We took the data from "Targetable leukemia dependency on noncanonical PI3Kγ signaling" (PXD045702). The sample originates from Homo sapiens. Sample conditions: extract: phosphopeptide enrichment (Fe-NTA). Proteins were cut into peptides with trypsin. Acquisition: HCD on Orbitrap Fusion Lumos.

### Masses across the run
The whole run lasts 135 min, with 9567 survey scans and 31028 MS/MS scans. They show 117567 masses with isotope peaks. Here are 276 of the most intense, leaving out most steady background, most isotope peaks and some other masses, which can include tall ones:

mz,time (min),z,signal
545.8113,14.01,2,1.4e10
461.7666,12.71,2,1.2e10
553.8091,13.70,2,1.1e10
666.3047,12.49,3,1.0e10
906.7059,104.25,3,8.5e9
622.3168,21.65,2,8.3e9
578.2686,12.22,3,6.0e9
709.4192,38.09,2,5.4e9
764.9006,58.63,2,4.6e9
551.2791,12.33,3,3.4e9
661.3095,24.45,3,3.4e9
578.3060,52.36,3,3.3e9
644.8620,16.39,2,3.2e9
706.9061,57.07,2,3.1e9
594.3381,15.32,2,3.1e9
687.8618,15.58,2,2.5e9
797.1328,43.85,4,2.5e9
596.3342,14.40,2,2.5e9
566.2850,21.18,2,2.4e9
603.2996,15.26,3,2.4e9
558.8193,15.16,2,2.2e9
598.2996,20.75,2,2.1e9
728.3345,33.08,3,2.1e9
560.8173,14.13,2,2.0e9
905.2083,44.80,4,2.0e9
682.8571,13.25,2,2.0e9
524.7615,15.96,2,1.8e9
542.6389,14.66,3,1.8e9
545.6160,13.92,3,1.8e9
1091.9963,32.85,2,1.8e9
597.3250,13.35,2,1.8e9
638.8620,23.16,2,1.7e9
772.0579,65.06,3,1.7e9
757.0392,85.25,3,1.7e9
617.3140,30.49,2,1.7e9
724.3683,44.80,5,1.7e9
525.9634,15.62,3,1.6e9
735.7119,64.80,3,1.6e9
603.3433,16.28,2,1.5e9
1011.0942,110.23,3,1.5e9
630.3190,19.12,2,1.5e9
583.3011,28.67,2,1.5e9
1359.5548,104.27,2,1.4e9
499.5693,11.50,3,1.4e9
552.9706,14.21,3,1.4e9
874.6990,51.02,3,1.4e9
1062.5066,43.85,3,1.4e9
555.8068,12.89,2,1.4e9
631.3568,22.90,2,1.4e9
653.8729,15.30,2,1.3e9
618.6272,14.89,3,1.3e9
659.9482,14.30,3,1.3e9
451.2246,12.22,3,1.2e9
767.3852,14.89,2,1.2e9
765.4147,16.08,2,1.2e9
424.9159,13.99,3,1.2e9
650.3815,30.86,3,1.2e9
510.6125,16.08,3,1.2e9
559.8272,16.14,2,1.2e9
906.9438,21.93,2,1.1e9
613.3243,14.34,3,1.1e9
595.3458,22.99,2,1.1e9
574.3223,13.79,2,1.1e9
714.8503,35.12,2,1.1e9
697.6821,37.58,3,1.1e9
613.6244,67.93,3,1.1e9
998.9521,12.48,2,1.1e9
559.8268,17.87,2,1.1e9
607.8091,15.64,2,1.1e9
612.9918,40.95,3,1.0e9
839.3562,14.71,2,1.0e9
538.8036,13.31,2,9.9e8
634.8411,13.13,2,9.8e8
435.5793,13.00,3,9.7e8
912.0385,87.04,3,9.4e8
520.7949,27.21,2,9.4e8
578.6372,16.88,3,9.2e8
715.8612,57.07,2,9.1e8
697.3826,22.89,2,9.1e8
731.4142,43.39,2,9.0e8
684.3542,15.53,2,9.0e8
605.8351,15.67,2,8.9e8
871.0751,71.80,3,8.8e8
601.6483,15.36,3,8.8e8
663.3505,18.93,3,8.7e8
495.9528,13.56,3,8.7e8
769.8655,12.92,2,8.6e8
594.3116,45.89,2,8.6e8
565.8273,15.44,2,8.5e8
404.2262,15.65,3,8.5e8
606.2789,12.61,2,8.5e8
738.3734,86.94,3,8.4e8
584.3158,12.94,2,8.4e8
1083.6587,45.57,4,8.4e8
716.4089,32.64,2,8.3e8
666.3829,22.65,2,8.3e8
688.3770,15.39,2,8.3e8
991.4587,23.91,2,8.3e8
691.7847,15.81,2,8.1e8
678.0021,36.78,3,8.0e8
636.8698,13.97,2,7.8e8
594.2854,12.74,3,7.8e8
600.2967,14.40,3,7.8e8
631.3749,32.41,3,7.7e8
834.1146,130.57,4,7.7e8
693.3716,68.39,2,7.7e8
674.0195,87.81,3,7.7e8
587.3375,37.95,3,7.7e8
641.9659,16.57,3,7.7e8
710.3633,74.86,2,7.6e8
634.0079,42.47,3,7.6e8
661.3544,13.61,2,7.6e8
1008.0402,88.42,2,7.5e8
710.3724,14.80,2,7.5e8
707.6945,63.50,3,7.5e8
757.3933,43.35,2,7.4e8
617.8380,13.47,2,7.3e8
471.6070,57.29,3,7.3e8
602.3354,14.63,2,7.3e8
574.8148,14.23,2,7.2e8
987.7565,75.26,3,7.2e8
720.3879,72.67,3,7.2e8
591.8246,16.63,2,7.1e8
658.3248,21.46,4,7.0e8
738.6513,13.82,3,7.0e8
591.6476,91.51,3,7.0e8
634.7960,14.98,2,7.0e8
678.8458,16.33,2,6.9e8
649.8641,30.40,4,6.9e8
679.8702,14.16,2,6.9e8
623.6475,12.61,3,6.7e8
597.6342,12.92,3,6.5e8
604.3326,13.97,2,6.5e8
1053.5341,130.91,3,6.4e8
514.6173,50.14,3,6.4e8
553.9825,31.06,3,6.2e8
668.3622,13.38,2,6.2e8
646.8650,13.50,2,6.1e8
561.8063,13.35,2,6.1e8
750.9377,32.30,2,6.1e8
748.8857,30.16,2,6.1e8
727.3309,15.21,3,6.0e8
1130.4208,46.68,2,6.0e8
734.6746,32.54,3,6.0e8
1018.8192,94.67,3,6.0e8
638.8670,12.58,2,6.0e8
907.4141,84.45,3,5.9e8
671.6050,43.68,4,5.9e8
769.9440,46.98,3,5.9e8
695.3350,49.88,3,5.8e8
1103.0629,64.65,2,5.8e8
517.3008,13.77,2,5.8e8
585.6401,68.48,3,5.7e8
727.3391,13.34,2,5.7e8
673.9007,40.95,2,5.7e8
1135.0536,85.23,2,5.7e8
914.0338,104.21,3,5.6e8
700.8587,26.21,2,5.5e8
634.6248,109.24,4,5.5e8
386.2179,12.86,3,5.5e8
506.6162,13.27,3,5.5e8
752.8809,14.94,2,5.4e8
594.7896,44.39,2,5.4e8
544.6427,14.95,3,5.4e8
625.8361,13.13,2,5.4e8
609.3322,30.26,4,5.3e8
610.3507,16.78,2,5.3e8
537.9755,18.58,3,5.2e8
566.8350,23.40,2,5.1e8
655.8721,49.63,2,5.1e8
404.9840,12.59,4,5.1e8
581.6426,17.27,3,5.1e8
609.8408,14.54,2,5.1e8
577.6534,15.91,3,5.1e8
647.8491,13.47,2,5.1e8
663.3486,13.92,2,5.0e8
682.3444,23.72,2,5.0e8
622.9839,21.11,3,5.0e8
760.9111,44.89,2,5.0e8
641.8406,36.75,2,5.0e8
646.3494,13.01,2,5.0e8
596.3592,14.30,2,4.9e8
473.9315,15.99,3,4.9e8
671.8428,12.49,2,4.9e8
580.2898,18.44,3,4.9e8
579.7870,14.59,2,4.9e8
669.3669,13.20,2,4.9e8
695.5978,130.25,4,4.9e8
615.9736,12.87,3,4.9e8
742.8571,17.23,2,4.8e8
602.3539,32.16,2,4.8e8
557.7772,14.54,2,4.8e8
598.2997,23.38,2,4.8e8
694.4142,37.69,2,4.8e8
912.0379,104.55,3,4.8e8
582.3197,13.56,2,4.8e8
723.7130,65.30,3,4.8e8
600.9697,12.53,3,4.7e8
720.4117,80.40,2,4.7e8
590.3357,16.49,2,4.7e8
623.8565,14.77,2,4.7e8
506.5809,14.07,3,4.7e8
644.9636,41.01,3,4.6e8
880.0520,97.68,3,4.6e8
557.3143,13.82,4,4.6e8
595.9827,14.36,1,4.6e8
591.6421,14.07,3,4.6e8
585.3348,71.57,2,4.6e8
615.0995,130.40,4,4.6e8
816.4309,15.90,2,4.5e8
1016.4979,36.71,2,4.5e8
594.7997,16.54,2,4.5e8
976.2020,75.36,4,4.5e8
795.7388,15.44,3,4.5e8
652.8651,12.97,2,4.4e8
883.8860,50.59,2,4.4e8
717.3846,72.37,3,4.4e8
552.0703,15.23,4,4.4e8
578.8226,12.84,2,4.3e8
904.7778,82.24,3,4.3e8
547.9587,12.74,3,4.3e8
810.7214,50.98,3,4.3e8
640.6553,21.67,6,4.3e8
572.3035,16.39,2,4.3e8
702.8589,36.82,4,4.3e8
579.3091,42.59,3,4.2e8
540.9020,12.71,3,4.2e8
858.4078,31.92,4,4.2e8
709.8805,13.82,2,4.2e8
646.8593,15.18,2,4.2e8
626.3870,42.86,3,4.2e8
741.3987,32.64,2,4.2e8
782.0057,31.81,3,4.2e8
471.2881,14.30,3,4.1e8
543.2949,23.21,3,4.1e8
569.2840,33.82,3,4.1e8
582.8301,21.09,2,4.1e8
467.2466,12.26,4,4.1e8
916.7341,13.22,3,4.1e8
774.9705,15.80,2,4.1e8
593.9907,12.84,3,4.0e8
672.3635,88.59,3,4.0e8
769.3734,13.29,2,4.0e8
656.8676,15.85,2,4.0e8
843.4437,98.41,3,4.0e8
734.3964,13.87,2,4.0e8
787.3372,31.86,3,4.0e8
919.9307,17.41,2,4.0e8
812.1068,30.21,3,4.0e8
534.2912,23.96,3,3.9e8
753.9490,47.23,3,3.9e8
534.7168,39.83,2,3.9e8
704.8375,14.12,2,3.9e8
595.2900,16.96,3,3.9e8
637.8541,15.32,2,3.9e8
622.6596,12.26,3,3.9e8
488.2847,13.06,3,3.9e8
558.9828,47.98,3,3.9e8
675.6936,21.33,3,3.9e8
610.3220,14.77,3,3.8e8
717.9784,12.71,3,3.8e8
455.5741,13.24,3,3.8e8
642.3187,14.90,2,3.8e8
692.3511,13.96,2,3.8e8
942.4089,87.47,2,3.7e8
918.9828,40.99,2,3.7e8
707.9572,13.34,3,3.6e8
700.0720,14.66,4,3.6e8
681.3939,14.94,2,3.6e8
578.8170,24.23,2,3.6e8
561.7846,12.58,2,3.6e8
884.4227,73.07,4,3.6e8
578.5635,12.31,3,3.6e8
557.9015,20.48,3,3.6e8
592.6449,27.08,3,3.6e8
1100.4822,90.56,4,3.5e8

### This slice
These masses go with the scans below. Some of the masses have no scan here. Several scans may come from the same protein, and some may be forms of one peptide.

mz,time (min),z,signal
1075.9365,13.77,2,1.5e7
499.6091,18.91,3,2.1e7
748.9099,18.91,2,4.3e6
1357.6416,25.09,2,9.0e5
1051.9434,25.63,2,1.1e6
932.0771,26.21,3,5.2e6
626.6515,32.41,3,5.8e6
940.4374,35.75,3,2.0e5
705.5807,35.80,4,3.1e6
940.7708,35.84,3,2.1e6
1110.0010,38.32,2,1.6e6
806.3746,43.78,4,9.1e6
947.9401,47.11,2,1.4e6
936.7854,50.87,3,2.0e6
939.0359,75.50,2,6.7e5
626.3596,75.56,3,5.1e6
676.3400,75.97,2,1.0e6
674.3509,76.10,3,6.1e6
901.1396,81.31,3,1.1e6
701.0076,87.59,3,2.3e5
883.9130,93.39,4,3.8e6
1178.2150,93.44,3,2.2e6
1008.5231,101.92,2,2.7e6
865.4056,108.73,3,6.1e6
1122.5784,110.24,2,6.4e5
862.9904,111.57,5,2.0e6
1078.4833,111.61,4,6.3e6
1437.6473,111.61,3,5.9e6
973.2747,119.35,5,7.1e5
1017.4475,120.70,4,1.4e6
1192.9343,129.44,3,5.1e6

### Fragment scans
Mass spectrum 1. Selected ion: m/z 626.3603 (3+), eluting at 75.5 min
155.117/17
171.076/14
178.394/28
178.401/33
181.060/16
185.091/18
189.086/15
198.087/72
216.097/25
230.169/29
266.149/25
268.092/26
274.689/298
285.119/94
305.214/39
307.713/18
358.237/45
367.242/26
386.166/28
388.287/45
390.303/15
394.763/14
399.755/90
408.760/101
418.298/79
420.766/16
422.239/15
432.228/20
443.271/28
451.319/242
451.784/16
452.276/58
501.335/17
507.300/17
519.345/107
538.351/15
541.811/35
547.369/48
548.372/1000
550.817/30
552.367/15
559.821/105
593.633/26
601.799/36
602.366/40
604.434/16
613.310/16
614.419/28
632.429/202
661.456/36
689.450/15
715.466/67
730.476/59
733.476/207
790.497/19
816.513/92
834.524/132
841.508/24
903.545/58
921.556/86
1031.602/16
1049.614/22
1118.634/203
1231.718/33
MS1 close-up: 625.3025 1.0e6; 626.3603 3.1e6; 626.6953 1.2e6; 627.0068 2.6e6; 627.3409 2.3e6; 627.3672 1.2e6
Shortlist:
- [TMTpro]-LTLTTSQS[Phospho]LPK[TMTpro], probability 98%
Source protein: Hyccin (HYCC1, Q9BYI3)
Fragment assignments: 451.319 -> y1, 548.372 -> y2, 274.689 -> y2^2+, 661.456 -> y3, 418.298 -> b1, 519.345 -> b2, 632.429 -> b3, 733.476 -> b4, 834.524 -> b5, 921.556 -> b6, 1049.614 -> b7, 730.476 -> y4-98, 501.335 -> b2-18, 614.419 -> b3-18, 715.466 -> b4-18, 816.513 -> b5-18, 903.545 -> b6-18, 1031.602 -> b7-18, 1118.634 -> b8-98, 1231.718 -> b9-98, 390.303 -> a1, 604.434 -> a3, 171.076 -> internal TS-18, 189.086 -> internal TS, 198.087 -> internal SQ-18, 216.097 -> internal SQ, 305.214 -> cleaved tag

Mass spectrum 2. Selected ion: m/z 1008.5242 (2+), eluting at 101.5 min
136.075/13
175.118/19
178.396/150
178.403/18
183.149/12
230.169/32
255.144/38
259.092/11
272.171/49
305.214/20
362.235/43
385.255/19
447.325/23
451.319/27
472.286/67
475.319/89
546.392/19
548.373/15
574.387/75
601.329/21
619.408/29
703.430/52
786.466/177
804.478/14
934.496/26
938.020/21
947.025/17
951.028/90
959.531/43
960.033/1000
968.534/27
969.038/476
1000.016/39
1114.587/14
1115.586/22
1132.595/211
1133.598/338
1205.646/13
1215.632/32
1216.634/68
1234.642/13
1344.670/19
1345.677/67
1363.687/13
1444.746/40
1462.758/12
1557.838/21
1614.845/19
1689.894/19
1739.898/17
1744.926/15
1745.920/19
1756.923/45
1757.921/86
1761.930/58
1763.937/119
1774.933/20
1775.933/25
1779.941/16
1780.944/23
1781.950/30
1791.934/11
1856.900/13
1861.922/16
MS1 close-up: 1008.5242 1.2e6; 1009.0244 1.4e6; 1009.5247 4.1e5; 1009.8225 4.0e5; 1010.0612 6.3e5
Shortlist:
- [TMTpro]-GLVET[Phospho]PTGYIESLPR, probability 98%
Source protein: Nucleosome assembly protein 1-like 1 (NAP1L1, P55209)
Fragment assignments: 175.118 -> y1, 272.171 -> y2, 385.255 -> y3, 472.286 -> y4, 601.329 -> y5, 934.496 -> y8, 1132.595 -> y10, 362.235 -> b1, 475.319 -> b2, 574.387 -> b3, 703.430 -> b4, 255.144 -> y2-17, 1114.587 -> y10-18, 1215.632 -> y11-98, 1344.670 -> y12-98, 786.466 -> b5-98, 447.325 -> a2, 546.392 -> a3, 959.531 -> p-98^2+, 136.075 -> Imm-Y, 305.214 -> cleaved tag

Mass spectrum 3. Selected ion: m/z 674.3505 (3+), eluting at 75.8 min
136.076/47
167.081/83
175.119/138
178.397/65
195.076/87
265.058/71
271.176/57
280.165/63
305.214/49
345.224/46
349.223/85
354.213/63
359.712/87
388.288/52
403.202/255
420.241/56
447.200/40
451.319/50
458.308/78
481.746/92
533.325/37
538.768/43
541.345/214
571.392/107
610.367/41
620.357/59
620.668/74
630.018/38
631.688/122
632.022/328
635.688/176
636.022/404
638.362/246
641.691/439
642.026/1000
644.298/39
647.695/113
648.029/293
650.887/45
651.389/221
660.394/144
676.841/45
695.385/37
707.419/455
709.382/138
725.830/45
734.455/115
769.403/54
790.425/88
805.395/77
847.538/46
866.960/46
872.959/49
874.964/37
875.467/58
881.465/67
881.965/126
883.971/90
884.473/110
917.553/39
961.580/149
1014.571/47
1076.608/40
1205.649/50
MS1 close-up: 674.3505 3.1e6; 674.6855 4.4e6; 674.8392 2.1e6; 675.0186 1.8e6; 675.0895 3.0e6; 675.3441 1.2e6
Shortlist:
- [TMTpro]-RTSS[Phospho]EDNLYLAVLR, probability 70%
- [TMTpro]-RTS[Phospho]SEDNLYLAVLR, probability 20%
- [TMTpro]-RT[Phospho]SSEDNLYLAVLR, probability 10%
Source protein: Isoform 4 of Plectin (PLEC, Q15149-4)
Fragment assignments under the best match: 175.119 -> y1, 458.308 -> y4, 571.392 -> y5, 734.455 -> y6, 847.538 -> y7, 961.580 -> y8, 1076.608 -> y9, 1205.649 -> y10, 644.298 -> b8^2+, 725.830 -> b9^2+, 271.176 -> y2-17, 359.712 -> b4-98^2+, 481.746 -> b6-98^2+, 538.768 -> b7-98^2+, 676.841 -> b9-98^2+, 641.691 -> p-98^3+, 136.076 -> Imm-Y, 305.214 -> cleaved tag, 642.026 -> p-98^3+ isotope

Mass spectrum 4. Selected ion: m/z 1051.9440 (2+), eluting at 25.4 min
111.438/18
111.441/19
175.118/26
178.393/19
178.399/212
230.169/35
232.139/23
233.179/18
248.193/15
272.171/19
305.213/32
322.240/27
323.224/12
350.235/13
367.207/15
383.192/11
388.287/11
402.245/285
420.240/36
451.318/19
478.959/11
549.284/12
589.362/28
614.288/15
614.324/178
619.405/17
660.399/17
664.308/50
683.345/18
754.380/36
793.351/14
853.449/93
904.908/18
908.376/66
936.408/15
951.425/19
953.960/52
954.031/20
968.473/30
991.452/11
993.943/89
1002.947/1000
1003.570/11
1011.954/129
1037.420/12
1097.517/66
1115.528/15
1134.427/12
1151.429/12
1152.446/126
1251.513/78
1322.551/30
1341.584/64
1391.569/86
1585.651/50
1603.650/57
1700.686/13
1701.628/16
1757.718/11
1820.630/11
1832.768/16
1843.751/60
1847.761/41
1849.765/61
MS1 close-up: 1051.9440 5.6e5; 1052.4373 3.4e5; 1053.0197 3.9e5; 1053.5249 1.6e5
Shortlist:
- [TMTpro]-DEDEDEDVAS[Phospho]PDGLGR, probability 99%
Source protein: Zinc finger and BTB domain-containing protein 7A (ZBTB7A, O95365)
Fragment assignments: 175.118 -> y1, 232.139 -> y2, 402.245 -> y4, 614.324 -> y6, 951.425 -> y9, 420.240 -> b1, 549.284 -> b2, 664.308 -> b3, 793.351 -> b4, 908.376 -> b5, 1037.420 -> b6, 1152.446 -> b7, 1251.513 -> b8, 1322.551 -> b9, 1701.628 -> b12, 683.345 -> y7-98, 754.380 -> y8-98, 853.449 -> y9-98, 968.473 -> y10-98, 1097.517 -> y11-98, 1341.584 -> y13-98, 1585.651 -> y15-98, 1134.427 -> b7-18, 1391.569 -> b10-98, 1603.650 -> b12-98, 1002.947 -> p-98^2+, 383.192 -> internal PDGL, 305.213 -> cleaved tag

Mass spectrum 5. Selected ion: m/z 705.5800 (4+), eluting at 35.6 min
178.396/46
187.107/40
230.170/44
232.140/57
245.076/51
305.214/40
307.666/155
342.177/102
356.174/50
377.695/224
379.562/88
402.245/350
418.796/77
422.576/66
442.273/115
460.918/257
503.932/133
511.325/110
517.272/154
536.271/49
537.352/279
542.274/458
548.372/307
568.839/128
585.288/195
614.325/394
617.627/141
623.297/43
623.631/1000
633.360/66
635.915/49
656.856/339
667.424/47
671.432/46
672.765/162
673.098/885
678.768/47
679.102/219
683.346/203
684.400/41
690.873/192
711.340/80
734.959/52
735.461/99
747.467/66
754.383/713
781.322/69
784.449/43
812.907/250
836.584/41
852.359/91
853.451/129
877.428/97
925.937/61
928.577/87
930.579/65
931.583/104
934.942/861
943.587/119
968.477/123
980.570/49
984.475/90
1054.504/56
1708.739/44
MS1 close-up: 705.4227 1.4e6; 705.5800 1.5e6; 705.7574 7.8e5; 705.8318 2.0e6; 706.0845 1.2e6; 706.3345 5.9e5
Against scan 4, the neutral mass is about 716.42 Da heavier. Shared peaks include that scan's y2, y4 and y6.
Shortlist:
- [TMTpro]-HFK[TMTpro]DEDEDEDVAS[Phospho]PDGLGR, probability 99%
Source protein: Zinc finger and BTB domain-containing protein 7A (ZBTB7A, O95365)
Fragment assignments: 232.140 -> y2, 402.245 -> y4, 517.272 -> y5, 614.325 -> y6, 307.666 -> y6^2+, 781.322 -> y7, 852.359 -> y8, 442.273 -> b1, 511.325 -> b3^2+, 568.839 -> b4^2+, 379.562 -> b4^3+, 633.360 -> b5^2+, 422.576 -> b5^3+, 690.873 -> b6^2+, 460.918 -> b6^3+, 503.932 -> b7^3+, 812.907 -> b8^2+, 542.274 -> b8^3+, 877.428 -> b9^2+, 585.288 -> b9^3+, 934.942 -> b10^2+, 623.631 -> b10^3+, 984.475 -> b11^2+, 683.346 -> y7-98, 342.177 -> y7-98^2+, 754.383 -> y8-98, 377.695 -> y8-98^2+, 853.451 -> y9-98, 968.477 -> y10-98, 925.937 -> b10-18^2+, 1054.504 -> b13-98^2+, 245.076 -> internal DE, 305.214 -> cleaved tag

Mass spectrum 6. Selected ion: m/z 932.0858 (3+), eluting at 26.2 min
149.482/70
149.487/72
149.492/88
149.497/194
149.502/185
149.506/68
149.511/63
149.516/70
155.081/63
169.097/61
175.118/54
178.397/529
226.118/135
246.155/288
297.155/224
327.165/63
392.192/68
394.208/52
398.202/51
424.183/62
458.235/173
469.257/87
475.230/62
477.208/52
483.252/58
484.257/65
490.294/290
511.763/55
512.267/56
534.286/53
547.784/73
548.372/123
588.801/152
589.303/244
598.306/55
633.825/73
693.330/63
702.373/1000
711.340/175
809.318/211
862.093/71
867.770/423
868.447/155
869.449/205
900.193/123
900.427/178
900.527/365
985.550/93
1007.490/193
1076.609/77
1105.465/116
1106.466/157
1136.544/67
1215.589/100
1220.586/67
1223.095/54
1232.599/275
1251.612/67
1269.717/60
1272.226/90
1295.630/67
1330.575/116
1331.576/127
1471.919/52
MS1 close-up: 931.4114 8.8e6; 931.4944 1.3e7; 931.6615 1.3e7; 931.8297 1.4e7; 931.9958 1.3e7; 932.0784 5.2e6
Shortlist:
- [TMTpro]-GGAPDPS[Phospho]PGATATPGAPAQPSS[Phospho]PDAR, probability 75%
- [TMTpro]-GGAPDPS[Phospho]PGATATPGAPAQPS[Phospho]SPDAR, probability 15%
Source protein: Zinc finger and BTB domain-containing protein 7A (ZBTB7A, O95365)
Fragment assignments under the best match: 175.118 -> y1, 246.155 -> y2, 458.235 -> y4, 809.318 -> y7, 1105.465 -> y10, 1330.575 -> y13, 490.294 -> b3, 702.373 -> b5, 711.340 -> y7-98, 1007.490 -> y10-98, 1232.599 -> y13-98, 868.447 -> b7-98, 226.118 -> internal GAP, 297.155 -> internal PAQ, 327.165 -> internal PGAT, 394.208 -> internal PAQP, 398.202 -> internal PGATA, 1106.466 -> y10 isotope, 1331.576 -> y13 isotope

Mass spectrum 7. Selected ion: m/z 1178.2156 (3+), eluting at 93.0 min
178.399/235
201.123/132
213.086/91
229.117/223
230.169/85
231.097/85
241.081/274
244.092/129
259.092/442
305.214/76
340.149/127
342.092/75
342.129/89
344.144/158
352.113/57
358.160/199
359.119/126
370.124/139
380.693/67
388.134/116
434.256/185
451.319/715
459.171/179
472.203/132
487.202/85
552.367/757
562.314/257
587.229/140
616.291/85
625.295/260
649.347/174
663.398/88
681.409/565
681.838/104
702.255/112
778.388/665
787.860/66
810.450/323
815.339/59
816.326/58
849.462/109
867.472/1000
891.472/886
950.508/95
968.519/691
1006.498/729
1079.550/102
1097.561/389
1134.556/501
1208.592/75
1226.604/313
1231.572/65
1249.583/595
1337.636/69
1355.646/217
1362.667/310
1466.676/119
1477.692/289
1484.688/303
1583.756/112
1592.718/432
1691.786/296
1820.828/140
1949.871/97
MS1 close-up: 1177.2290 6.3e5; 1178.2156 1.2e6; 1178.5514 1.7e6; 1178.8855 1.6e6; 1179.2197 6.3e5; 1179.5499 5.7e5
Shortlist:
- [TMTpro]-EQSELDQDLDDVEEVEEEETGEETK[TMTpro], probability 99%
Source protein: Nucleosome assembly protein 1-like 1 (NAP1L1, P55209)
Fragment assignments: 451.319 -> y1, 552.367 -> y2, 681.409 -> y3, 810.450 -> y4, 867.472 -> y5, 968.519 -> y6, 1097.561 -> y7, 1226.604 -> y8, 1355.646 -> y9, 1484.688 -> y10, 1583.756 -> y11, 434.256 -> b1, 562.314 -> b2, 649.347 -> b3, 778.388 -> b4, 891.472 -> b5, 1006.498 -> b6, 1134.556 -> b7, 1249.583 -> b8, 1362.667 -> b9, 1477.692 -> b10, 1592.718 -> b11, 1691.786 -> b12, 1820.828 -> b13, 1949.871 -> b14, 663.398 -> y3-18, 849.462 -> y5-18, 950.508 -> y6-18, 1079.550 -> y7-18, 1208.592 -> y8-18, 1337.636 -> y9-18, 1466.676 -> y10-18, 1231.572 -> b8-18, 201.123 -> internal LD-28, 213.086 -> internal ET-18, 229.117 -> internal LD, 231.097 -> internal ET, 241.081 -> internal EE-18, 244.092 -> internal DQ, 259.092 -> internal EE, 340.149 -> internal ELD-18, 344.144 -> internal DLD, 358.160 -> internal ELD, 359.119 -> internal DQD, 370.124 -> internal EEE-18, 388.134 -> internal EEE, 459.171 -> internal DLDD, 472.203 -> internal LDQD, 487.202 -> internal EEVE, 305.214 -> cleaved tag

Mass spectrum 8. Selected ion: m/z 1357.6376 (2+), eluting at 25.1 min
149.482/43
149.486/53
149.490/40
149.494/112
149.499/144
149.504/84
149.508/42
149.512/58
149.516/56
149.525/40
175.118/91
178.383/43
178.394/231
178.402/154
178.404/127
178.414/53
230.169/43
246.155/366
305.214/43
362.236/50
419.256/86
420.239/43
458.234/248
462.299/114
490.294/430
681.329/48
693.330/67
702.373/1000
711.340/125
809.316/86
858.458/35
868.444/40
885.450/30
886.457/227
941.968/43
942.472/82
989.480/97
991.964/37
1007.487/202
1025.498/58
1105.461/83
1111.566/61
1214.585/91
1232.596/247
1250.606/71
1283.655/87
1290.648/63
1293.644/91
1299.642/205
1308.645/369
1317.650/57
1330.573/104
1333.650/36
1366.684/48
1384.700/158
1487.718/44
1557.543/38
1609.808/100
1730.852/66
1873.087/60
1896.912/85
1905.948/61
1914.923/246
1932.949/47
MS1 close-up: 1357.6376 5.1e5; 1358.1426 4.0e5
Shortlist:
- [TMTpro]-GGAPDPSPGATATPGAPAQPSS[Phospho]PDAR, probability 90%
- [TMTpro]-GGAPDPSPGATATPGAPAQPS[Phospho]SPDAR, probability 10%
Source protein: Zinc finger and BTB domain-containing protein 7A (ZBTB7A, O95365)
Fragment assignments under the best match: 175.118 -> y1, 246.155 -> y2, 458.234 -> y4, 809.316 -> y7, 1105.461 -> y10, 1330.573 -> y13, 362.236 -> b1, 419.256 -> b2, 490.294 -> b3, 702.373 -> b5, 886.457 -> b7, 1111.566 -> b10, 1283.655 -> b12, 1384.700 -> b13, 1609.808 -> b16, 1905.948 -> b19, 711.340 -> y7-98, 1007.487 -> y10-98, 1232.596 -> y13-98, 1333.650 -> y14-98, 1730.852 -> y19-98, 1914.923 -> y21-98, 868.444 -> b7-18, 1366.684 -> b13-18, 462.299 -> a3, 858.458 -> a7, 1308.645 -> p-98^2+, 305.214 -> cleaved tag

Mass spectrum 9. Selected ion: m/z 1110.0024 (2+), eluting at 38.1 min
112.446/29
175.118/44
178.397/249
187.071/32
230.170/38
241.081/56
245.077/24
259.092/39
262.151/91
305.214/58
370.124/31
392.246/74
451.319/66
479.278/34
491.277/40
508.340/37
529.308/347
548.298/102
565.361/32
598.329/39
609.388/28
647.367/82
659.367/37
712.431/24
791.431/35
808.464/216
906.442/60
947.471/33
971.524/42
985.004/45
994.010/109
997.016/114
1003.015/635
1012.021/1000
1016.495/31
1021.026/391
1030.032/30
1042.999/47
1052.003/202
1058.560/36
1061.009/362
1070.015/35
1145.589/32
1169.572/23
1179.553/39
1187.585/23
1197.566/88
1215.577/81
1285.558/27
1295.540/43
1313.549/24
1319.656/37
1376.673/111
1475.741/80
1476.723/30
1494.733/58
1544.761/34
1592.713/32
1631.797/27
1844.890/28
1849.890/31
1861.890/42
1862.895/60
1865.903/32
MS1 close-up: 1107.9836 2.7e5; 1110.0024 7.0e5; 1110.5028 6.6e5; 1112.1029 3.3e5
Shortlist:
- [TMTpro]-SSS[Phospho]VGSSSSYPIS[Phospho]PAVSR, probability 98%
Source protein: Isoform 4 of Plectin (PLEC, Q15149-4) (or a close relative)
Fragment assignments: 175.118 -> y1, 262.151 -> y2, 529.308 -> y5, 906.442 -> y8, 392.246 -> b1, 479.278 -> b2, 1313.549 -> b10, 598.329 -> y6-98, 808.464 -> y8-98, 971.524 -> y9-98, 1058.560 -> y10-98, 1145.589 -> y11-98, 1319.656 -> y13-98, 1376.673 -> y14-98, 1475.741 -> y15-98, 548.298 -> b3-98, 647.367 -> b4-98, 1215.577 -> b10-98, 1295.540 -> b10-18, 1592.713 -> b13-98, 1285.558 -> a10, 1061.009 -> p-98^2+, 305.214 -> cleaved tag

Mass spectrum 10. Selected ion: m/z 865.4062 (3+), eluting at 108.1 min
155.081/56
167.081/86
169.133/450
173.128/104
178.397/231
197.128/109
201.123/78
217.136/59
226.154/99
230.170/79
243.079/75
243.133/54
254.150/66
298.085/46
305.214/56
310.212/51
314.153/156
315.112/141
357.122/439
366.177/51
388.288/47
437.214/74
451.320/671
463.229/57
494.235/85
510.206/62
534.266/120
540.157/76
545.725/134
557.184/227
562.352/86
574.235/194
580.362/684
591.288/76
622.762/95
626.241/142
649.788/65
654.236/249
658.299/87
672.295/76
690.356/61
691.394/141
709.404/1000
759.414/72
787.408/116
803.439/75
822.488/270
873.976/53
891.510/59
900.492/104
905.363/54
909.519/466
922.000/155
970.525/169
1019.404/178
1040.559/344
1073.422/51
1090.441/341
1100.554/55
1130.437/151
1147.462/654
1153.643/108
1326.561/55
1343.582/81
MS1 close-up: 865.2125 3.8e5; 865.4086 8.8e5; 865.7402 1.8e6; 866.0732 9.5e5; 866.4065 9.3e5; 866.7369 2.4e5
Shortlist: no peptide assigned

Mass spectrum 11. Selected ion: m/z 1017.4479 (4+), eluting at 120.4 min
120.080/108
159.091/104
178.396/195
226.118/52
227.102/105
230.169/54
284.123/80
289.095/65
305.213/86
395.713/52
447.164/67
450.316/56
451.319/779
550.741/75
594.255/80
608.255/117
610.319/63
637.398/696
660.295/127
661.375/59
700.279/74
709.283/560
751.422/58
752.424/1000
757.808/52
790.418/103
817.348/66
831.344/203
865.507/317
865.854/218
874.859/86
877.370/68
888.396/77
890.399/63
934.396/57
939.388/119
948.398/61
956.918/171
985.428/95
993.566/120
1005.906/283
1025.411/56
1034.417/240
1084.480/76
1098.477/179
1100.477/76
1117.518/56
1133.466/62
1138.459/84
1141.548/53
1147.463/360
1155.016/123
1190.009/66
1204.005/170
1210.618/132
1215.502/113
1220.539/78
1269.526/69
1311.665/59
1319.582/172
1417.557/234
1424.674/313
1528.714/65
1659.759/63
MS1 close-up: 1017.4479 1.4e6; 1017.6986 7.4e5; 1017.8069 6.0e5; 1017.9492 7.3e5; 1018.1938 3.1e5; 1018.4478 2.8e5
Shortlist:
- [TMTpro]-MRS[Phospho]EPDDSDPFSFDGPEIMGC[Carbamidomethyl]TGC[Carbamidomethyl]QIDWK[TMTpro] via the M+1 peak, probability 99%
Source protein: Nucleosome assembly protein 1-like 1 (NAP1L1, P55209)
Fragment assignments: 451.319 -> y1, 637.398 -> y2, 752.424 -> y3, 865.507 -> y4, 993.566 -> y5, 1210.618 -> y7, 1311.665 -> y8, 1528.714 -> y10, 1659.759 -> y11, 888.396 -> b4, 1100.477 -> b6, 550.741 -> b6^2+, 1215.502 -> b7, 608.255 -> b7^2+, 1417.557 -> b9, 709.283 -> b9^2+, 757.808 -> b10^2+, 831.344 -> b11^2+, 874.859 -> b12^2+, 948.398 -> b13^2+, 1005.906 -> b14^2+, 1034.417 -> b15^2+, 1147.463 -> b17^2+, 1204.005 -> b18^2+, 1269.526 -> b19^2+, 661.375 -> b3-98, 790.418 -> b4-98, 395.713 -> b4-98^2+, 1117.518 -> b7-98, 1319.582 -> b9-98, 660.295 -> b9-98^2+, 700.279 -> b9-18^2+, 865.854 -> b12-18^2+, 939.388 -> b13-18^2+, 956.918 -> b14-98^2+, 985.428 -> b15-98^2+, 1025.411 -> b15-18^2+, 1098.477 -> b17-98^2+, 1138.459 -> b17-18^2+, 1155.016 -> b18-98^2+, 1220.539 -> b19-98^2+, 227.102 -> internal EP, 284.123 -> internal GPE, 289.095 -> internal C[Carbamidomethyl]Q, 447.164 -> internal TGC[Carbamidomethyl]Q, 594.255 -> internal PFSFD, 120.080 -> Imm-F, 159.091 -> Imm-W, 305.213 -> cleaved tag

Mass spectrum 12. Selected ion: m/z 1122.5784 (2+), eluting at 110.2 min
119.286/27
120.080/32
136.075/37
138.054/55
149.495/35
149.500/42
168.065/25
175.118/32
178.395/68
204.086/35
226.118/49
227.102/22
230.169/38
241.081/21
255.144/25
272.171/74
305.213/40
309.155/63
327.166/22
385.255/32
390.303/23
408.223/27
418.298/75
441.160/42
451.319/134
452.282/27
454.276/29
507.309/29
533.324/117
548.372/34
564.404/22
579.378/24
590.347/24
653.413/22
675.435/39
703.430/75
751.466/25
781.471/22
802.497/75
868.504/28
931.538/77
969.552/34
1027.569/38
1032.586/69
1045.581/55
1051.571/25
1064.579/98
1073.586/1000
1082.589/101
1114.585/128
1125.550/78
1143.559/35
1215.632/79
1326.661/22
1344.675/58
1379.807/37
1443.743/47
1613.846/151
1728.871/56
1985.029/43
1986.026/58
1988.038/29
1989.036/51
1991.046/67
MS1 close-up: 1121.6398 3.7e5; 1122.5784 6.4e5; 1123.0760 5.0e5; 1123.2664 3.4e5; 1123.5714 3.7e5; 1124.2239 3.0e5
Compared with scan 2, this peptide measures about 228.11 Da heavier. Shared peaks include scan 2's y1, y2 and y3. Moved by the same mass: scan 2's b1 to 590.347 (b3 here), b2 to 703.430 (b4 here), b3 to 802.497 (b5 here), b4 to 931.538 (b6 here).
Shortlist:
- [TMTpro]-LDGLVETPTGYIES[Phospho]LPR, probability 95%
- [TMTpro]-LDGLVETPT[Phospho]GYIESLPR, probability 5%
Source protein: Nucleosome assembly protein 1-like 1 (NAP1L1, P55209)
Fragment assignments under the best match: 175.118 -> y1, 272.171 -> y2, 385.255 -> y3, 418.298 -> b1, 533.324 -> b2, 590.347 -> b3, 703.430 -> b4, 802.497 -> b5, 931.538 -> b6, 1032.586 -> b7, 255.144 -> y2-17, 454.276 -> y4-98, 1114.585 -> y10-98, 1215.632 -> y11-98, 1344.675 -> y12-98, 1443.743 -> y13-98, 1613.846 -> y15-98, 1728.871 -> y16-98, 390.303 -> a1, 675.435 -> a4, 1073.586 -> p-98^2+, 136.075 -> Imm-Y, 305.213 -> cleaved tag

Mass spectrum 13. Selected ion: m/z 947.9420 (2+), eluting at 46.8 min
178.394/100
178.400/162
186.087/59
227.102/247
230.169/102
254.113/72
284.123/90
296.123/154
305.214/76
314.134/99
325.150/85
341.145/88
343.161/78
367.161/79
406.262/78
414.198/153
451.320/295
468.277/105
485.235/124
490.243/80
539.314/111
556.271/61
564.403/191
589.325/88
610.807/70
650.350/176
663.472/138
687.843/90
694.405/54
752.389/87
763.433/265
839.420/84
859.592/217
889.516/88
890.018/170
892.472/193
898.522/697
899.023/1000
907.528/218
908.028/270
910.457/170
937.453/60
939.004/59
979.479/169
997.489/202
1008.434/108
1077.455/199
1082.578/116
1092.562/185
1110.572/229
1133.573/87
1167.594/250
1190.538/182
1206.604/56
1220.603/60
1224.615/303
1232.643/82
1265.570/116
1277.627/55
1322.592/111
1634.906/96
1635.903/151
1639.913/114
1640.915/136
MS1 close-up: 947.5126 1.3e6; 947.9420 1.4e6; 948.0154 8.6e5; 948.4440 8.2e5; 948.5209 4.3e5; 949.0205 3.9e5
Shortlist:
- [TMTpro]-YASGS[Phospho]SASLGGPESAVA, probability 50%
- [TMTpro]-YASGSS[Phospho]ASLGGPESAVA, probability 30%
- [TMTpro]-YAS[Phospho]GSSASLGGPESAVA, probability 15%
Source protein: Isoform 4 of Plectin (PLEC, Q15149-4) (or a close relative)
Fragment assignments under the best match: 468.277 -> b1, 539.314 -> b2, 1008.434 -> b7, 1265.570 -> b10, 1322.592 -> b11, 752.389 -> b5-98, 839.420 -> b6-98, 910.457 -> b7-98, 997.489 -> b8-98, 1077.455 -> b8-18, 1110.572 -> b9-98, 1190.538 -> b9-18, 1167.594 -> b10-98, 1224.615 -> b11-98, 284.123 -> internal GPE, 296.123 -> internal PES-18, 314.134 -> internal PES, 341.145 -> internal GGPE, 305.214 -> cleaved tag

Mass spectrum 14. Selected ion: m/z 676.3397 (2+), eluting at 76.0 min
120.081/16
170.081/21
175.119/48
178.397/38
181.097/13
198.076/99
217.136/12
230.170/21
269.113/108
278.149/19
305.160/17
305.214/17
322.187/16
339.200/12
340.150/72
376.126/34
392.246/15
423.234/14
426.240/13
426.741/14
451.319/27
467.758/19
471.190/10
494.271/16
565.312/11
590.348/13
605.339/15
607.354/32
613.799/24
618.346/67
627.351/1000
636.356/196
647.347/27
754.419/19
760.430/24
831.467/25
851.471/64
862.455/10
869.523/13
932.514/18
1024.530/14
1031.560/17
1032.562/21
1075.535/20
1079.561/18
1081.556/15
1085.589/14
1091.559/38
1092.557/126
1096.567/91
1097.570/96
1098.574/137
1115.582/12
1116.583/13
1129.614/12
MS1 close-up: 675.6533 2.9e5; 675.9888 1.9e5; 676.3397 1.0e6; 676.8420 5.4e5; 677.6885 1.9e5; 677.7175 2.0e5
Shortlist:
- [TMTpro]-SWS[Phospho]LATFR, probability 98%
Source protein: Isoform 4 of Plectin (PLEC, Q15149-4) (or a close relative)
Fragment assignments: 175.119 -> y1, 322.187 -> y2, 423.234 -> y3, 494.271 -> y4, 607.354 -> y5, 392.246 -> b1, 305.160 -> y2-17, 862.455 -> y7-98, 647.347 -> b3-98, 760.430 -> b4-98, 831.467 -> b5-98, 932.514 -> b6-98, 627.351 -> p-98^2+, 120.081 -> Imm-F, 305.214 -> cleaved tag

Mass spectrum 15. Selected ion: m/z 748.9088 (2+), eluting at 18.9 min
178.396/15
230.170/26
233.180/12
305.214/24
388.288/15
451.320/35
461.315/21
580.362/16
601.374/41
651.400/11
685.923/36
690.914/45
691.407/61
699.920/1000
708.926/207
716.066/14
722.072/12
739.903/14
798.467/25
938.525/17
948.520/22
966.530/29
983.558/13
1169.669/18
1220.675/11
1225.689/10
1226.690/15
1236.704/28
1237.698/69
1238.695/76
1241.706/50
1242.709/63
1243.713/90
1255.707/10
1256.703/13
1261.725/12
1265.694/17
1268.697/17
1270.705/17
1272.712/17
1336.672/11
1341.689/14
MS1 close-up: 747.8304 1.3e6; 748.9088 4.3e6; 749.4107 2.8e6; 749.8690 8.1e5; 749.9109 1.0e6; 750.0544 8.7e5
Shortlist:
- [TMTpro]-RAS[Phospho]FAEK[TMTpro], probability 99%
Source protein: Isoform 4 of Plectin (PLEC, Q15149-4) (or a close relative)
Fragment assignments: 451.320 -> y1, 580.362 -> y2, 651.400 -> y3, 798.467 -> y4, 461.315 -> b1, 938.525 -> y6-98, 601.374 -> b3-98, 948.520 -> b6-98, 699.920 -> p-98^2+, 739.903 -> p-18^2+, 305.214 -> cleaved tag

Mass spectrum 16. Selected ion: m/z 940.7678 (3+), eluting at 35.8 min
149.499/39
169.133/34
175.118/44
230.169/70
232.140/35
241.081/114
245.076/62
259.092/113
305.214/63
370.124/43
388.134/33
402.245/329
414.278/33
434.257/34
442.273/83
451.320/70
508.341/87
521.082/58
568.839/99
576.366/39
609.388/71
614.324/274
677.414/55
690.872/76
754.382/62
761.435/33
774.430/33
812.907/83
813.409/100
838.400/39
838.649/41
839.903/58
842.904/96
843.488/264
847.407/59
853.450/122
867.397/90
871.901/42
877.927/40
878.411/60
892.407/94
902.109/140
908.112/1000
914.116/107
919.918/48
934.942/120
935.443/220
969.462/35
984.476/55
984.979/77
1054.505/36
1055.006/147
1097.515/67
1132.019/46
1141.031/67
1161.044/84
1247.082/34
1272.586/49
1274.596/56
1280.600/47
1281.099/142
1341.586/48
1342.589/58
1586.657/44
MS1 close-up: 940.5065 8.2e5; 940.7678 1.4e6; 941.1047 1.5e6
Shortlist:
- [TMTpro]-HFK[TMTpro]DEDEDEDVAS[Phospho]PDGLGR via the M+1 peak, probability 90%
Source protein: Zinc finger and BTB domain-containing protein 7A (ZBTB7A, O95365)
Fragment assignments: 175.118 -> y1, 232.140 -> y2, 402.245 -> y4, 614.324 -> y6, 442.273 -> b1, 568.839 -> b4^2+, 690.872 -> b6^2+, 812.907 -> b8^2+, 934.942 -> b10^2+, 984.476 -> b11^2+, 754.382 -> y8-98, 853.450 -> y9-98, 1097.515 -> y11-98, 1341.586 -> y13-98, 1054.505 -> b13-98^2+, 414.278 -> a1, 305.214 -> cleaved tag, 813.409 -> b8^2+ isotope, 935.443 -> b10^2+ isotope, 984.979 -> b11^2+ isotope, 1055.006 -> b13-98^2+ isotope, 1342.589 -> y13-98 isotope

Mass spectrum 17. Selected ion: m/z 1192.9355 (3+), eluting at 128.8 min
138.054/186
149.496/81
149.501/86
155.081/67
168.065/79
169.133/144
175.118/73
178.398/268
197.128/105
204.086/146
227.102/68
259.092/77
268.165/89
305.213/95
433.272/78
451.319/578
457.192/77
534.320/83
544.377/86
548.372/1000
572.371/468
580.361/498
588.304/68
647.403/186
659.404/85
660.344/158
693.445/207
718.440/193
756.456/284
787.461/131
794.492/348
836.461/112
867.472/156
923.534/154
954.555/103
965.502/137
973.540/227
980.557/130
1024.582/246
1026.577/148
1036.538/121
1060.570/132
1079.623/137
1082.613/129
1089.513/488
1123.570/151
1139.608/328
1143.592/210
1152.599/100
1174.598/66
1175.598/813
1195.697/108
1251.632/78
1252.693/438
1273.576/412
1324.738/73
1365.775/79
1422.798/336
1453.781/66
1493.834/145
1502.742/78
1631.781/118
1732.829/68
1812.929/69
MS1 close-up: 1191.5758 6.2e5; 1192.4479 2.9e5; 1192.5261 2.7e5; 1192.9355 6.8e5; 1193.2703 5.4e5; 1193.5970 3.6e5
Shortlist:
- [TMTpro]-TQLAS[Phospho]WSDPTEETGPVAGILDTETLEK[TMTpro], probability 85%
- [TMTpro]-TQLASWS[Phospho]DPTEETGPVAGILDTETLEK[TMTpro], probability 10%
Source protein: Isoform 4 of Plectin (PLEC, Q15149-4) (or a close relative)
Fragment assignments under the best match: 451.319 -> y1, 580.361 -> y2, 693.445 -> y3, 794.492 -> y4, 923.534 -> y5, 1024.582 -> y6, 1139.608 -> y7, 1252.693 -> y8, 1365.775 -> y9, 1422.798 -> y10, 1493.834 -> y11, 1152.599 -> y19^2+, 534.320 -> b2, 647.403 -> b3, 718.440 -> b4, 1273.576 -> b8, 787.461 -> b5-98, 973.540 -> b6-98, 1060.570 -> b7-98, 1175.598 -> b8-98, 1502.742 -> b11-98, 1631.781 -> b12-98, 1732.829 -> b13-98, 155.081 -> internal GP, 169.133 -> internal PV-28, 197.128 -> internal PV, 259.092 -> internal EE, 268.165 -> internal PVA, 457.192 -> internal PTEE, 305.213 -> cleaved tag

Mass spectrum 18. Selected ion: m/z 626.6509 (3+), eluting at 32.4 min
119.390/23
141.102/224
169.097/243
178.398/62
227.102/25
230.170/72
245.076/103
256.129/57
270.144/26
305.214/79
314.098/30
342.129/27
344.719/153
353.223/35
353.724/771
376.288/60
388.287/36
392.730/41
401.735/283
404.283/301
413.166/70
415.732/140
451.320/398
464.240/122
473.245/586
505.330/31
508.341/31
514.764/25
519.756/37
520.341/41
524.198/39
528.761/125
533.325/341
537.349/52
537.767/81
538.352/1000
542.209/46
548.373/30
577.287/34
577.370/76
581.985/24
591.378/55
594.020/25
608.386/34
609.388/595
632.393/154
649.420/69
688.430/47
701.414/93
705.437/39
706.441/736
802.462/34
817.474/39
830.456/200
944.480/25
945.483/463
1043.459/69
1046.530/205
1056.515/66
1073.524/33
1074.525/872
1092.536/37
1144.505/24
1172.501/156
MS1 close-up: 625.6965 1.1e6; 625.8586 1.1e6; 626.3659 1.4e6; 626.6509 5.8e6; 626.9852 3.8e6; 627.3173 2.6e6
Shortlist:
- [TMTpro]-VEVS[Phospho]EDEPASK[TMTpro], probability 99%
Source protein: Surfeit locus protein 6 (SURF6, O75683)
Fragment assignments: 451.320 -> y1, 538.352 -> y2, 609.388 -> y3, 706.441 -> y4, 353.724 -> y4^2+, 404.283 -> b1, 533.325 -> b2, 632.393 -> b3, 1043.459 -> b6, 1172.501 -> b7, 520.341 -> y2-18, 591.378 -> y3-18, 688.430 -> y4-18, 344.719 -> y4-18^2+, 817.474 -> y5-18, 701.414 -> b4-98, 830.456 -> b5-98, 945.483 -> b6-98, 1074.525 -> b7-98, 376.288 -> a1, 505.330 -> a2, 1144.505 -> a7, 141.102 -> internal PA-28, 169.097 -> internal PA, 227.102 -> internal EP, 245.076 -> internal ED, 256.129 -> internal PAS, 342.129 -> internal DEP, 413.166 -> internal DEPA, 305.214 -> cleaved tag

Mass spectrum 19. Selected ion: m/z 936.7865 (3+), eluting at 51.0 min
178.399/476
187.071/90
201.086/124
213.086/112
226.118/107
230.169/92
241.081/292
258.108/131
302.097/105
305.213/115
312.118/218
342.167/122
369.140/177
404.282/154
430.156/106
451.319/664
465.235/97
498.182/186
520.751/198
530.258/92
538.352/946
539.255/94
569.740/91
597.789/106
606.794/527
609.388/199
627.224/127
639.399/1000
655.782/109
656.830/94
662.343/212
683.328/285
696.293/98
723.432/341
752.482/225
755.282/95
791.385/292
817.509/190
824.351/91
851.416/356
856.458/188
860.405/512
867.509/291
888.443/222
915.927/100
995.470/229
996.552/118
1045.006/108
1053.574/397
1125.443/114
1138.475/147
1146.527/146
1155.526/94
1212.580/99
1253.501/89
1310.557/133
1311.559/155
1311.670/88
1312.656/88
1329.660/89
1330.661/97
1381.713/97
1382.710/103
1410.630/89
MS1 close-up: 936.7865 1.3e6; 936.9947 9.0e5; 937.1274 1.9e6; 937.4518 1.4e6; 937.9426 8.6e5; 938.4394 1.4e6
Shortlist:
- [TMTpro]-NNEES[Phospho]PTATVAEQGEDITSK[TMTpro], probability 99%
Source protein: Peptidyl-prolyl cis-trans isomerase FKBP5 (FKBP5, Q13451)
Fragment assignments: 451.319 -> y1, 538.352 -> y2, 639.399 -> y3, 752.482 -> y4, 867.509 -> y5, 996.552 -> y6, 1053.574 -> y7, 1381.713 -> y10, 662.343 -> b3, 791.385 -> b4, 860.405 -> b5-98, 1138.475 -> b7-18, 1310.557 -> b9-18, 1329.660 -> b10-98, 187.071 -> internal GE, 201.086 -> internal AE, 258.108 -> internal EQ, 302.097 -> internal GED, 430.156 -> internal QGED, 305.213 -> cleaved tag, 1311.559 -> b9-18 isotope, 1330.661 -> b10-98 isotope, 1382.710 -> y10 isotope

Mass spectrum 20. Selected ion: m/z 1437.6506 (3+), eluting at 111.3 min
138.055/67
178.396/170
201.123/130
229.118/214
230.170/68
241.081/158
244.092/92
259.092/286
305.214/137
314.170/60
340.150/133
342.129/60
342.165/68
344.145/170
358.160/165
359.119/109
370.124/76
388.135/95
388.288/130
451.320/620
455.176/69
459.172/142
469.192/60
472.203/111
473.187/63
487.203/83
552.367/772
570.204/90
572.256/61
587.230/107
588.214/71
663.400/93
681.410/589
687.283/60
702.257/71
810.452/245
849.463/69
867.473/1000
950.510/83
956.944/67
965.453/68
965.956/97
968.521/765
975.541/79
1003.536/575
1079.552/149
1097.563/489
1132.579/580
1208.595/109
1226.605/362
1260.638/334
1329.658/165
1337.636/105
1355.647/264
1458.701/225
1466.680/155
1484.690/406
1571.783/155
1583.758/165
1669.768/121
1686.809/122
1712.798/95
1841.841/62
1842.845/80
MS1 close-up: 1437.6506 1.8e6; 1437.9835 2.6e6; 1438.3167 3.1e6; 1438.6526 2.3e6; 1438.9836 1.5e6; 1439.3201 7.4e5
Relative to scan 7, the neutral mass is about 778.31 Da heavier. Recurring here: that scan's y4, y5, y6, y7, y8, y9, y10 and y11. Shifted by that mass: scan 7's b5 to 1669.768 (b11 here).
Shortlist:
- [Acetyl]-ADIDNK[TMTpro]EQS[Phospho]ELDQDLDDVEEVEEEETGEETK[TMTpro], probability 99%
Source protein: Nucleosome assembly protein 1-like 1 (NAP1L1, P55209)
Fragment assignments: 451.320 -> y1, 552.367 -> y2, 681.410 -> y3, 810.452 -> y4, 867.473 -> y5, 968.521 -> y6, 1097.563 -> y7, 1226.605 -> y8, 1355.647 -> y9, 1484.690 -> y10, 1583.758 -> y11, 1712.798 -> y12, 1841.841 -> y13, 342.165 -> b3, 1003.536 -> b6, 1132.579 -> b7, 1260.638 -> b8, 1669.768 -> b11, 663.400 -> y3-18, 849.463 -> y5-18, 950.510 -> y6-18, 1079.552 -> y7-18, 1208.595 -> y8-18, 1337.636 -> y9-18, 1466.680 -> y10-18, 1329.658 -> b9-98, 1458.701 -> b10-98, 1571.783 -> b11-98, 1686.809 -> b12-98, 965.453 -> b14-98^2+, 314.170 -> a3, 975.541 -> a6, 201.123 -> internal DI-28, 229.118 -> internal DI, 241.081 -> internal EE-18, 244.092 -> internal DQ, 259.092 -> internal EE, 340.150 -> internal ELD-18, 344.145 -> internal DID, 358.160 -> internal ELD, 359.119 -> internal DQD, 370.124 -> internal EEE-18, 388.135 -> internal EEE, 459.172 -> internal DLDD, 472.203 -> internal LDQD, 473.187 -> internal DVEE, 487.203 -> internal EEVE, 305.214 -> cleaved tag, 965.956 -> b14-98^2+ isotope, 1842.845 -> y13 isotope

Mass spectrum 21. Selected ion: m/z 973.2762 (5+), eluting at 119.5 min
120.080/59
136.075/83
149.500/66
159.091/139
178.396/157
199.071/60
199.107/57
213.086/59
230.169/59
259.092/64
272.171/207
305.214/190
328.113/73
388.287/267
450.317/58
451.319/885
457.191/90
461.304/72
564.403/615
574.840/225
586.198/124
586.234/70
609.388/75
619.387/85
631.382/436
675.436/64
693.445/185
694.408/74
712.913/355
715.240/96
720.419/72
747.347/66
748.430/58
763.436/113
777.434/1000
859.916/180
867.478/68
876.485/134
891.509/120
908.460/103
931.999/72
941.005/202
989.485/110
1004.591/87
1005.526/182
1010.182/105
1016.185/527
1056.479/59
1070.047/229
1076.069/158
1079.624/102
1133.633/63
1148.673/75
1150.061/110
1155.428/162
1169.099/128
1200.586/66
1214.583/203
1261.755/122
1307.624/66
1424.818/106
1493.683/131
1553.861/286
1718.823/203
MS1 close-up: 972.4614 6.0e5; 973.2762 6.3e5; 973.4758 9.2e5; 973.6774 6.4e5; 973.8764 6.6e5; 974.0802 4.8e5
Shortlist:
- [TMTpro]-RFEIINAIYEPTEEEC[Carbamidomethyl]EWK[TMTpro]PDEEDEIS[Phospho]EELK[TMTpro], probability 99%
Source protein: Nucleosome assembly protein 1-like 1 (NAP1L1, P55209)
Fragment assignments: 451.319 -> y1, 564.403 -> y2, 693.445 -> y3, 989.485 -> y5, 1148.673 -> b7, 574.840 -> b7^2+, 1261.755 -> b8, 631.382 -> b8^2+, 1424.818 -> b9, 712.913 -> b9^2+, 1553.861 -> b10, 777.434 -> b10^2+, 876.485 -> b12^2+, 941.005 -> b13^2+, 1005.526 -> b14^2+, 1070.047 -> b15^2+, 1150.061 -> b16^2+, 1214.583 -> b17^2+, 1307.624 -> b18^2+, 1016.185 -> b19^3+, 675.436 -> y3-18, 891.509 -> y5-98, 1004.591 -> y6-98, 1133.633 -> y7-98, 1718.823 -> y12-98, 859.916 -> y12-98^2+, 1076.069 -> y13-98^2+, 1169.099 -> y14-98^2+, 867.478 -> b12-18^2+, 931.999 -> b13-18^2+, 199.107 -> internal PT, 213.086 -> internal PD, 259.092 -> internal EE, 457.191 -> internal EPTE, 586.198 -> internal PDEED, 586.234 -> internal PTEEE, 619.387 -> internal WK[TMTpro], 715.240 -> internal PDEEDE, 748.430 -> internal EWK[TMTpro], 908.460 -> internal C[Carbamidomethyl]EWK[TMTpro], 120.080 -> Imm-F, 136.075 -> Imm-Y, 159.091 -> Imm-W, 305.214 -> cleaved tag

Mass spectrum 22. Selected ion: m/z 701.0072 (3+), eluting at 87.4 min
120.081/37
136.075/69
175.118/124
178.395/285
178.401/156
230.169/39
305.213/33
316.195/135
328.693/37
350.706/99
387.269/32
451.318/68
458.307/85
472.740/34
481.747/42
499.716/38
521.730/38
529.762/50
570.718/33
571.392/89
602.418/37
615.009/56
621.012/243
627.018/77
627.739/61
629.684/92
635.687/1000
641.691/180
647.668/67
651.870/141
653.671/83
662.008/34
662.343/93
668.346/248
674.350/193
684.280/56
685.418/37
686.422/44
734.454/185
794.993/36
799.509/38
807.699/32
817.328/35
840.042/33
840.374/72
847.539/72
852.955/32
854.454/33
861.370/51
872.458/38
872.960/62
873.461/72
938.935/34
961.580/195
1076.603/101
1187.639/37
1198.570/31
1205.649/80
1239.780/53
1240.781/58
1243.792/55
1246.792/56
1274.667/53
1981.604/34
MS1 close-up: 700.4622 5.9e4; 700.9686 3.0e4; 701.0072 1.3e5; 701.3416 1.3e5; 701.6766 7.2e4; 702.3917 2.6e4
Shortlist:
- [TMTpro]-RTS[Phospho]S[Phospho]EDNLYLAVLR, probability 80%
- [TMTpro]-RT[Phospho]SS[Phospho]EDNLYLAVLR, probability 20%
Source protein: Isoform 4 of Plectin (PLEC, Q15149-4)
Fragment assignments under the best match: 175.118 -> y1, 387.269 -> y3, 458.307 -> y4, 571.392 -> y5, 734.454 -> y6, 847.539 -> y7, 961.580 -> y8, 1076.603 -> y9, 1205.649 -> y10, 570.718 -> b6^2+, 627.739 -> b7^2+, 684.280 -> b8^2+, 1187.639 -> y10-18, 1274.667 -> y11-98, 316.195 -> b3-98^2+, 521.730 -> b6-98^2+, 668.346 -> p-98^3+, 136.075 -> Imm-Y, 305.213 -> cleaved tag

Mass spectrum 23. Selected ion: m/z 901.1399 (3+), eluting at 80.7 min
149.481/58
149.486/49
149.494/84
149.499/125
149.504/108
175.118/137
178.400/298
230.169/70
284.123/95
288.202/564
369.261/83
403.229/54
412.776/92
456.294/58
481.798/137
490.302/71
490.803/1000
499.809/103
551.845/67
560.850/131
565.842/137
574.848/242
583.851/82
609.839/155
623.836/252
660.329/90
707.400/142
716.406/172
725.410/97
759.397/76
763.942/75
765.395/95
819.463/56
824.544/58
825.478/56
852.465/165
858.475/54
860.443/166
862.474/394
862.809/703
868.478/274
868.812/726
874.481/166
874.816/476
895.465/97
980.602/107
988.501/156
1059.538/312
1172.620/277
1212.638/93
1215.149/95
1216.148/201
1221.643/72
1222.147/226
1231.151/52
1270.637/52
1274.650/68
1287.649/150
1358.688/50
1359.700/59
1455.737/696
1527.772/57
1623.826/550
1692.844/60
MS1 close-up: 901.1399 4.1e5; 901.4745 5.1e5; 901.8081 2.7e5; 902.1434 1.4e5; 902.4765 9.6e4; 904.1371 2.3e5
Shortlist: no confident match

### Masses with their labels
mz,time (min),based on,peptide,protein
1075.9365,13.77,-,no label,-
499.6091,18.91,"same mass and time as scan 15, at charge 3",[TMTpro]-RAS[Phospho]FAEK[TMTpro],PLEC (or a close relative)
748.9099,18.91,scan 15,[TMTpro]-RAS[Phospho]FAEK[TMTpro],PLEC (or a close relative)
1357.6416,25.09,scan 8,[TMTpro]-GGAPDPSPGATATPGAPAQPSS[Phospho]PDAR (site uncertain),ZBTB7A
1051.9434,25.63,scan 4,[TMTpro]-DEDEDEDVAS[Phospho]PDGLGR,ZBTB7A
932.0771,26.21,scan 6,[TMTpro]-GGAPDPS[Phospho]PGATATPGAPAQPSS[Phospho]PDAR (site uncertain),ZBTB7A
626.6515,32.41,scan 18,[TMTpro]-VEVS[Phospho]EDEPASK[TMTpro],SURF6
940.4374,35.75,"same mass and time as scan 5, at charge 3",[TMTpro]-HFK[TMTpro]DEDEDEDVAS[Phospho]PDGLGR,ZBTB7A
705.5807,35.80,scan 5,[TMTpro]-HFK[TMTpro]DEDEDEDVAS[Phospho]PDGLGR,ZBTB7A
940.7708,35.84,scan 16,[TMTpro]-HFK[TMTpro]DEDEDEDVAS[Phospho]PDGLGR via the M+1 peak,ZBTB7A
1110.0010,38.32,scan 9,[TMTpro]-SSS[Phospho]VGSSSSYPIS[Phospho]PAVSR,PLEC (or a close relative)
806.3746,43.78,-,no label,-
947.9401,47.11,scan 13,[TMTpro]-YASGS[Phospho]SASLGGPESAVA (site uncertain),PLEC (or a close relative)
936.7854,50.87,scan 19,[TMTpro]-NNEES[Phospho]PTATVAEQGEDITSK[TMTpro],FKBP5
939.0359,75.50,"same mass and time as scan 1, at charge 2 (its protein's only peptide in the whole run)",[TMTpro]-LTLTTSQS[Phospho]LPK[TMTpro],HYCC1 (rests on one peptide)
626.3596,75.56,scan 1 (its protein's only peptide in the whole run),[TMTpro]-LTLTTSQS[Phospho]LPK[TMTpro],HYCC1 (rests on one peptide)
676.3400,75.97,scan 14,[TMTpro]-SWS[Phospho]LATFR,PLEC (or a close relative)
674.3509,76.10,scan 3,[TMTpro]-RTSS[Phospho]EDNLYLAVLR (site uncertain),PLEC
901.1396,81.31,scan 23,no label,-
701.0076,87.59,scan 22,[TMTpro]-RTS[Phospho]S[Phospho]EDNLYLAVLR (site uncertain),PLEC
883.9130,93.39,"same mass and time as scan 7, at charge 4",[TMTpro]-EQSELDQDLDDVEEVEEEETGEETK[TMTpro],NAP1L1
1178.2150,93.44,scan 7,[TMTpro]-EQSELDQDLDDVEEVEEEETGEETK[TMTpro],NAP1L1
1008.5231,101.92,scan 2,[TMTpro]-GLVET[Phospho]PTGYIESLPR,NAP1L1
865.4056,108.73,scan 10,no label,-
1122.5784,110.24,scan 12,[TMTpro]-LDGLVETPTGYIES[Phospho]LPR (site uncertain),NAP1L1
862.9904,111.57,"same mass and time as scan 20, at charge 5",[Acetyl]-ADIDNK[TMTpro]EQS[Phospho]ELDQDLDDVEEVEEEETGEETK[TMTpro],NAP1L1
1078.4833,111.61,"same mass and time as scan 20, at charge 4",[Acetyl]-ADIDNK[TMTpro]EQS[Phospho]ELDQDLDDVEEVEEEETGEETK[TMTpro],NAP1L1
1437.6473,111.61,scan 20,[Acetyl]-ADIDNK[TMTpro]EQS[Phospho]ELDQDLDDVEEVEEEETGEETK[TMTpro],NAP1L1
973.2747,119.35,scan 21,[TMTpro]-RFEIINAIYEPTEEEC[Carbamidomethyl]EWK[TMTpro]PDEEDEIS[Phospho]EELK[TMTpro],NAP1L1
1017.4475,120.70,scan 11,[TMTpro]-MRS[Phospho]EPDDSDPFSFDGPEIMGC[Carbamidomethyl]TGC[Carbamidomethyl]QIDWK[TMTpro] via the M+1 peak,NAP1L1
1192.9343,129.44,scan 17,[TMTpro]-TQLAS[Phospho]WSDPTEETGPVAGILDTETLEK[TMTpro] (site uncertain),PLEC (or a close relative)

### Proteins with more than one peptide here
- Scans 2, 7, 11, 12, 20 and 21: 6 peptides of Nucleosome assembly protein 1-like 1 (NAP1L1, P55209). These scans cover residues 2-32, 56-72, 117-147 and 235-263 of its 391 residues.
- Scans 3, 9, 13, 14, 15, 17 and 22: 6 peptides of Isoform 4 of Plectin (PLEC, Q15149-4). These scans cover residues 18-31, 908-915, 1582-1588, 4247-4291 and 4531-4547 of its 4547 residues. 5 of the peptides could also come from a close relative.
- Scans 4, 5, 6, 8 and 16: 3 peptides of Zinc finger and BTB domain-containing protein 7A (ZBTB7A, O95365). These scans cover residues 505-530 and 537-555 of its 584 residues.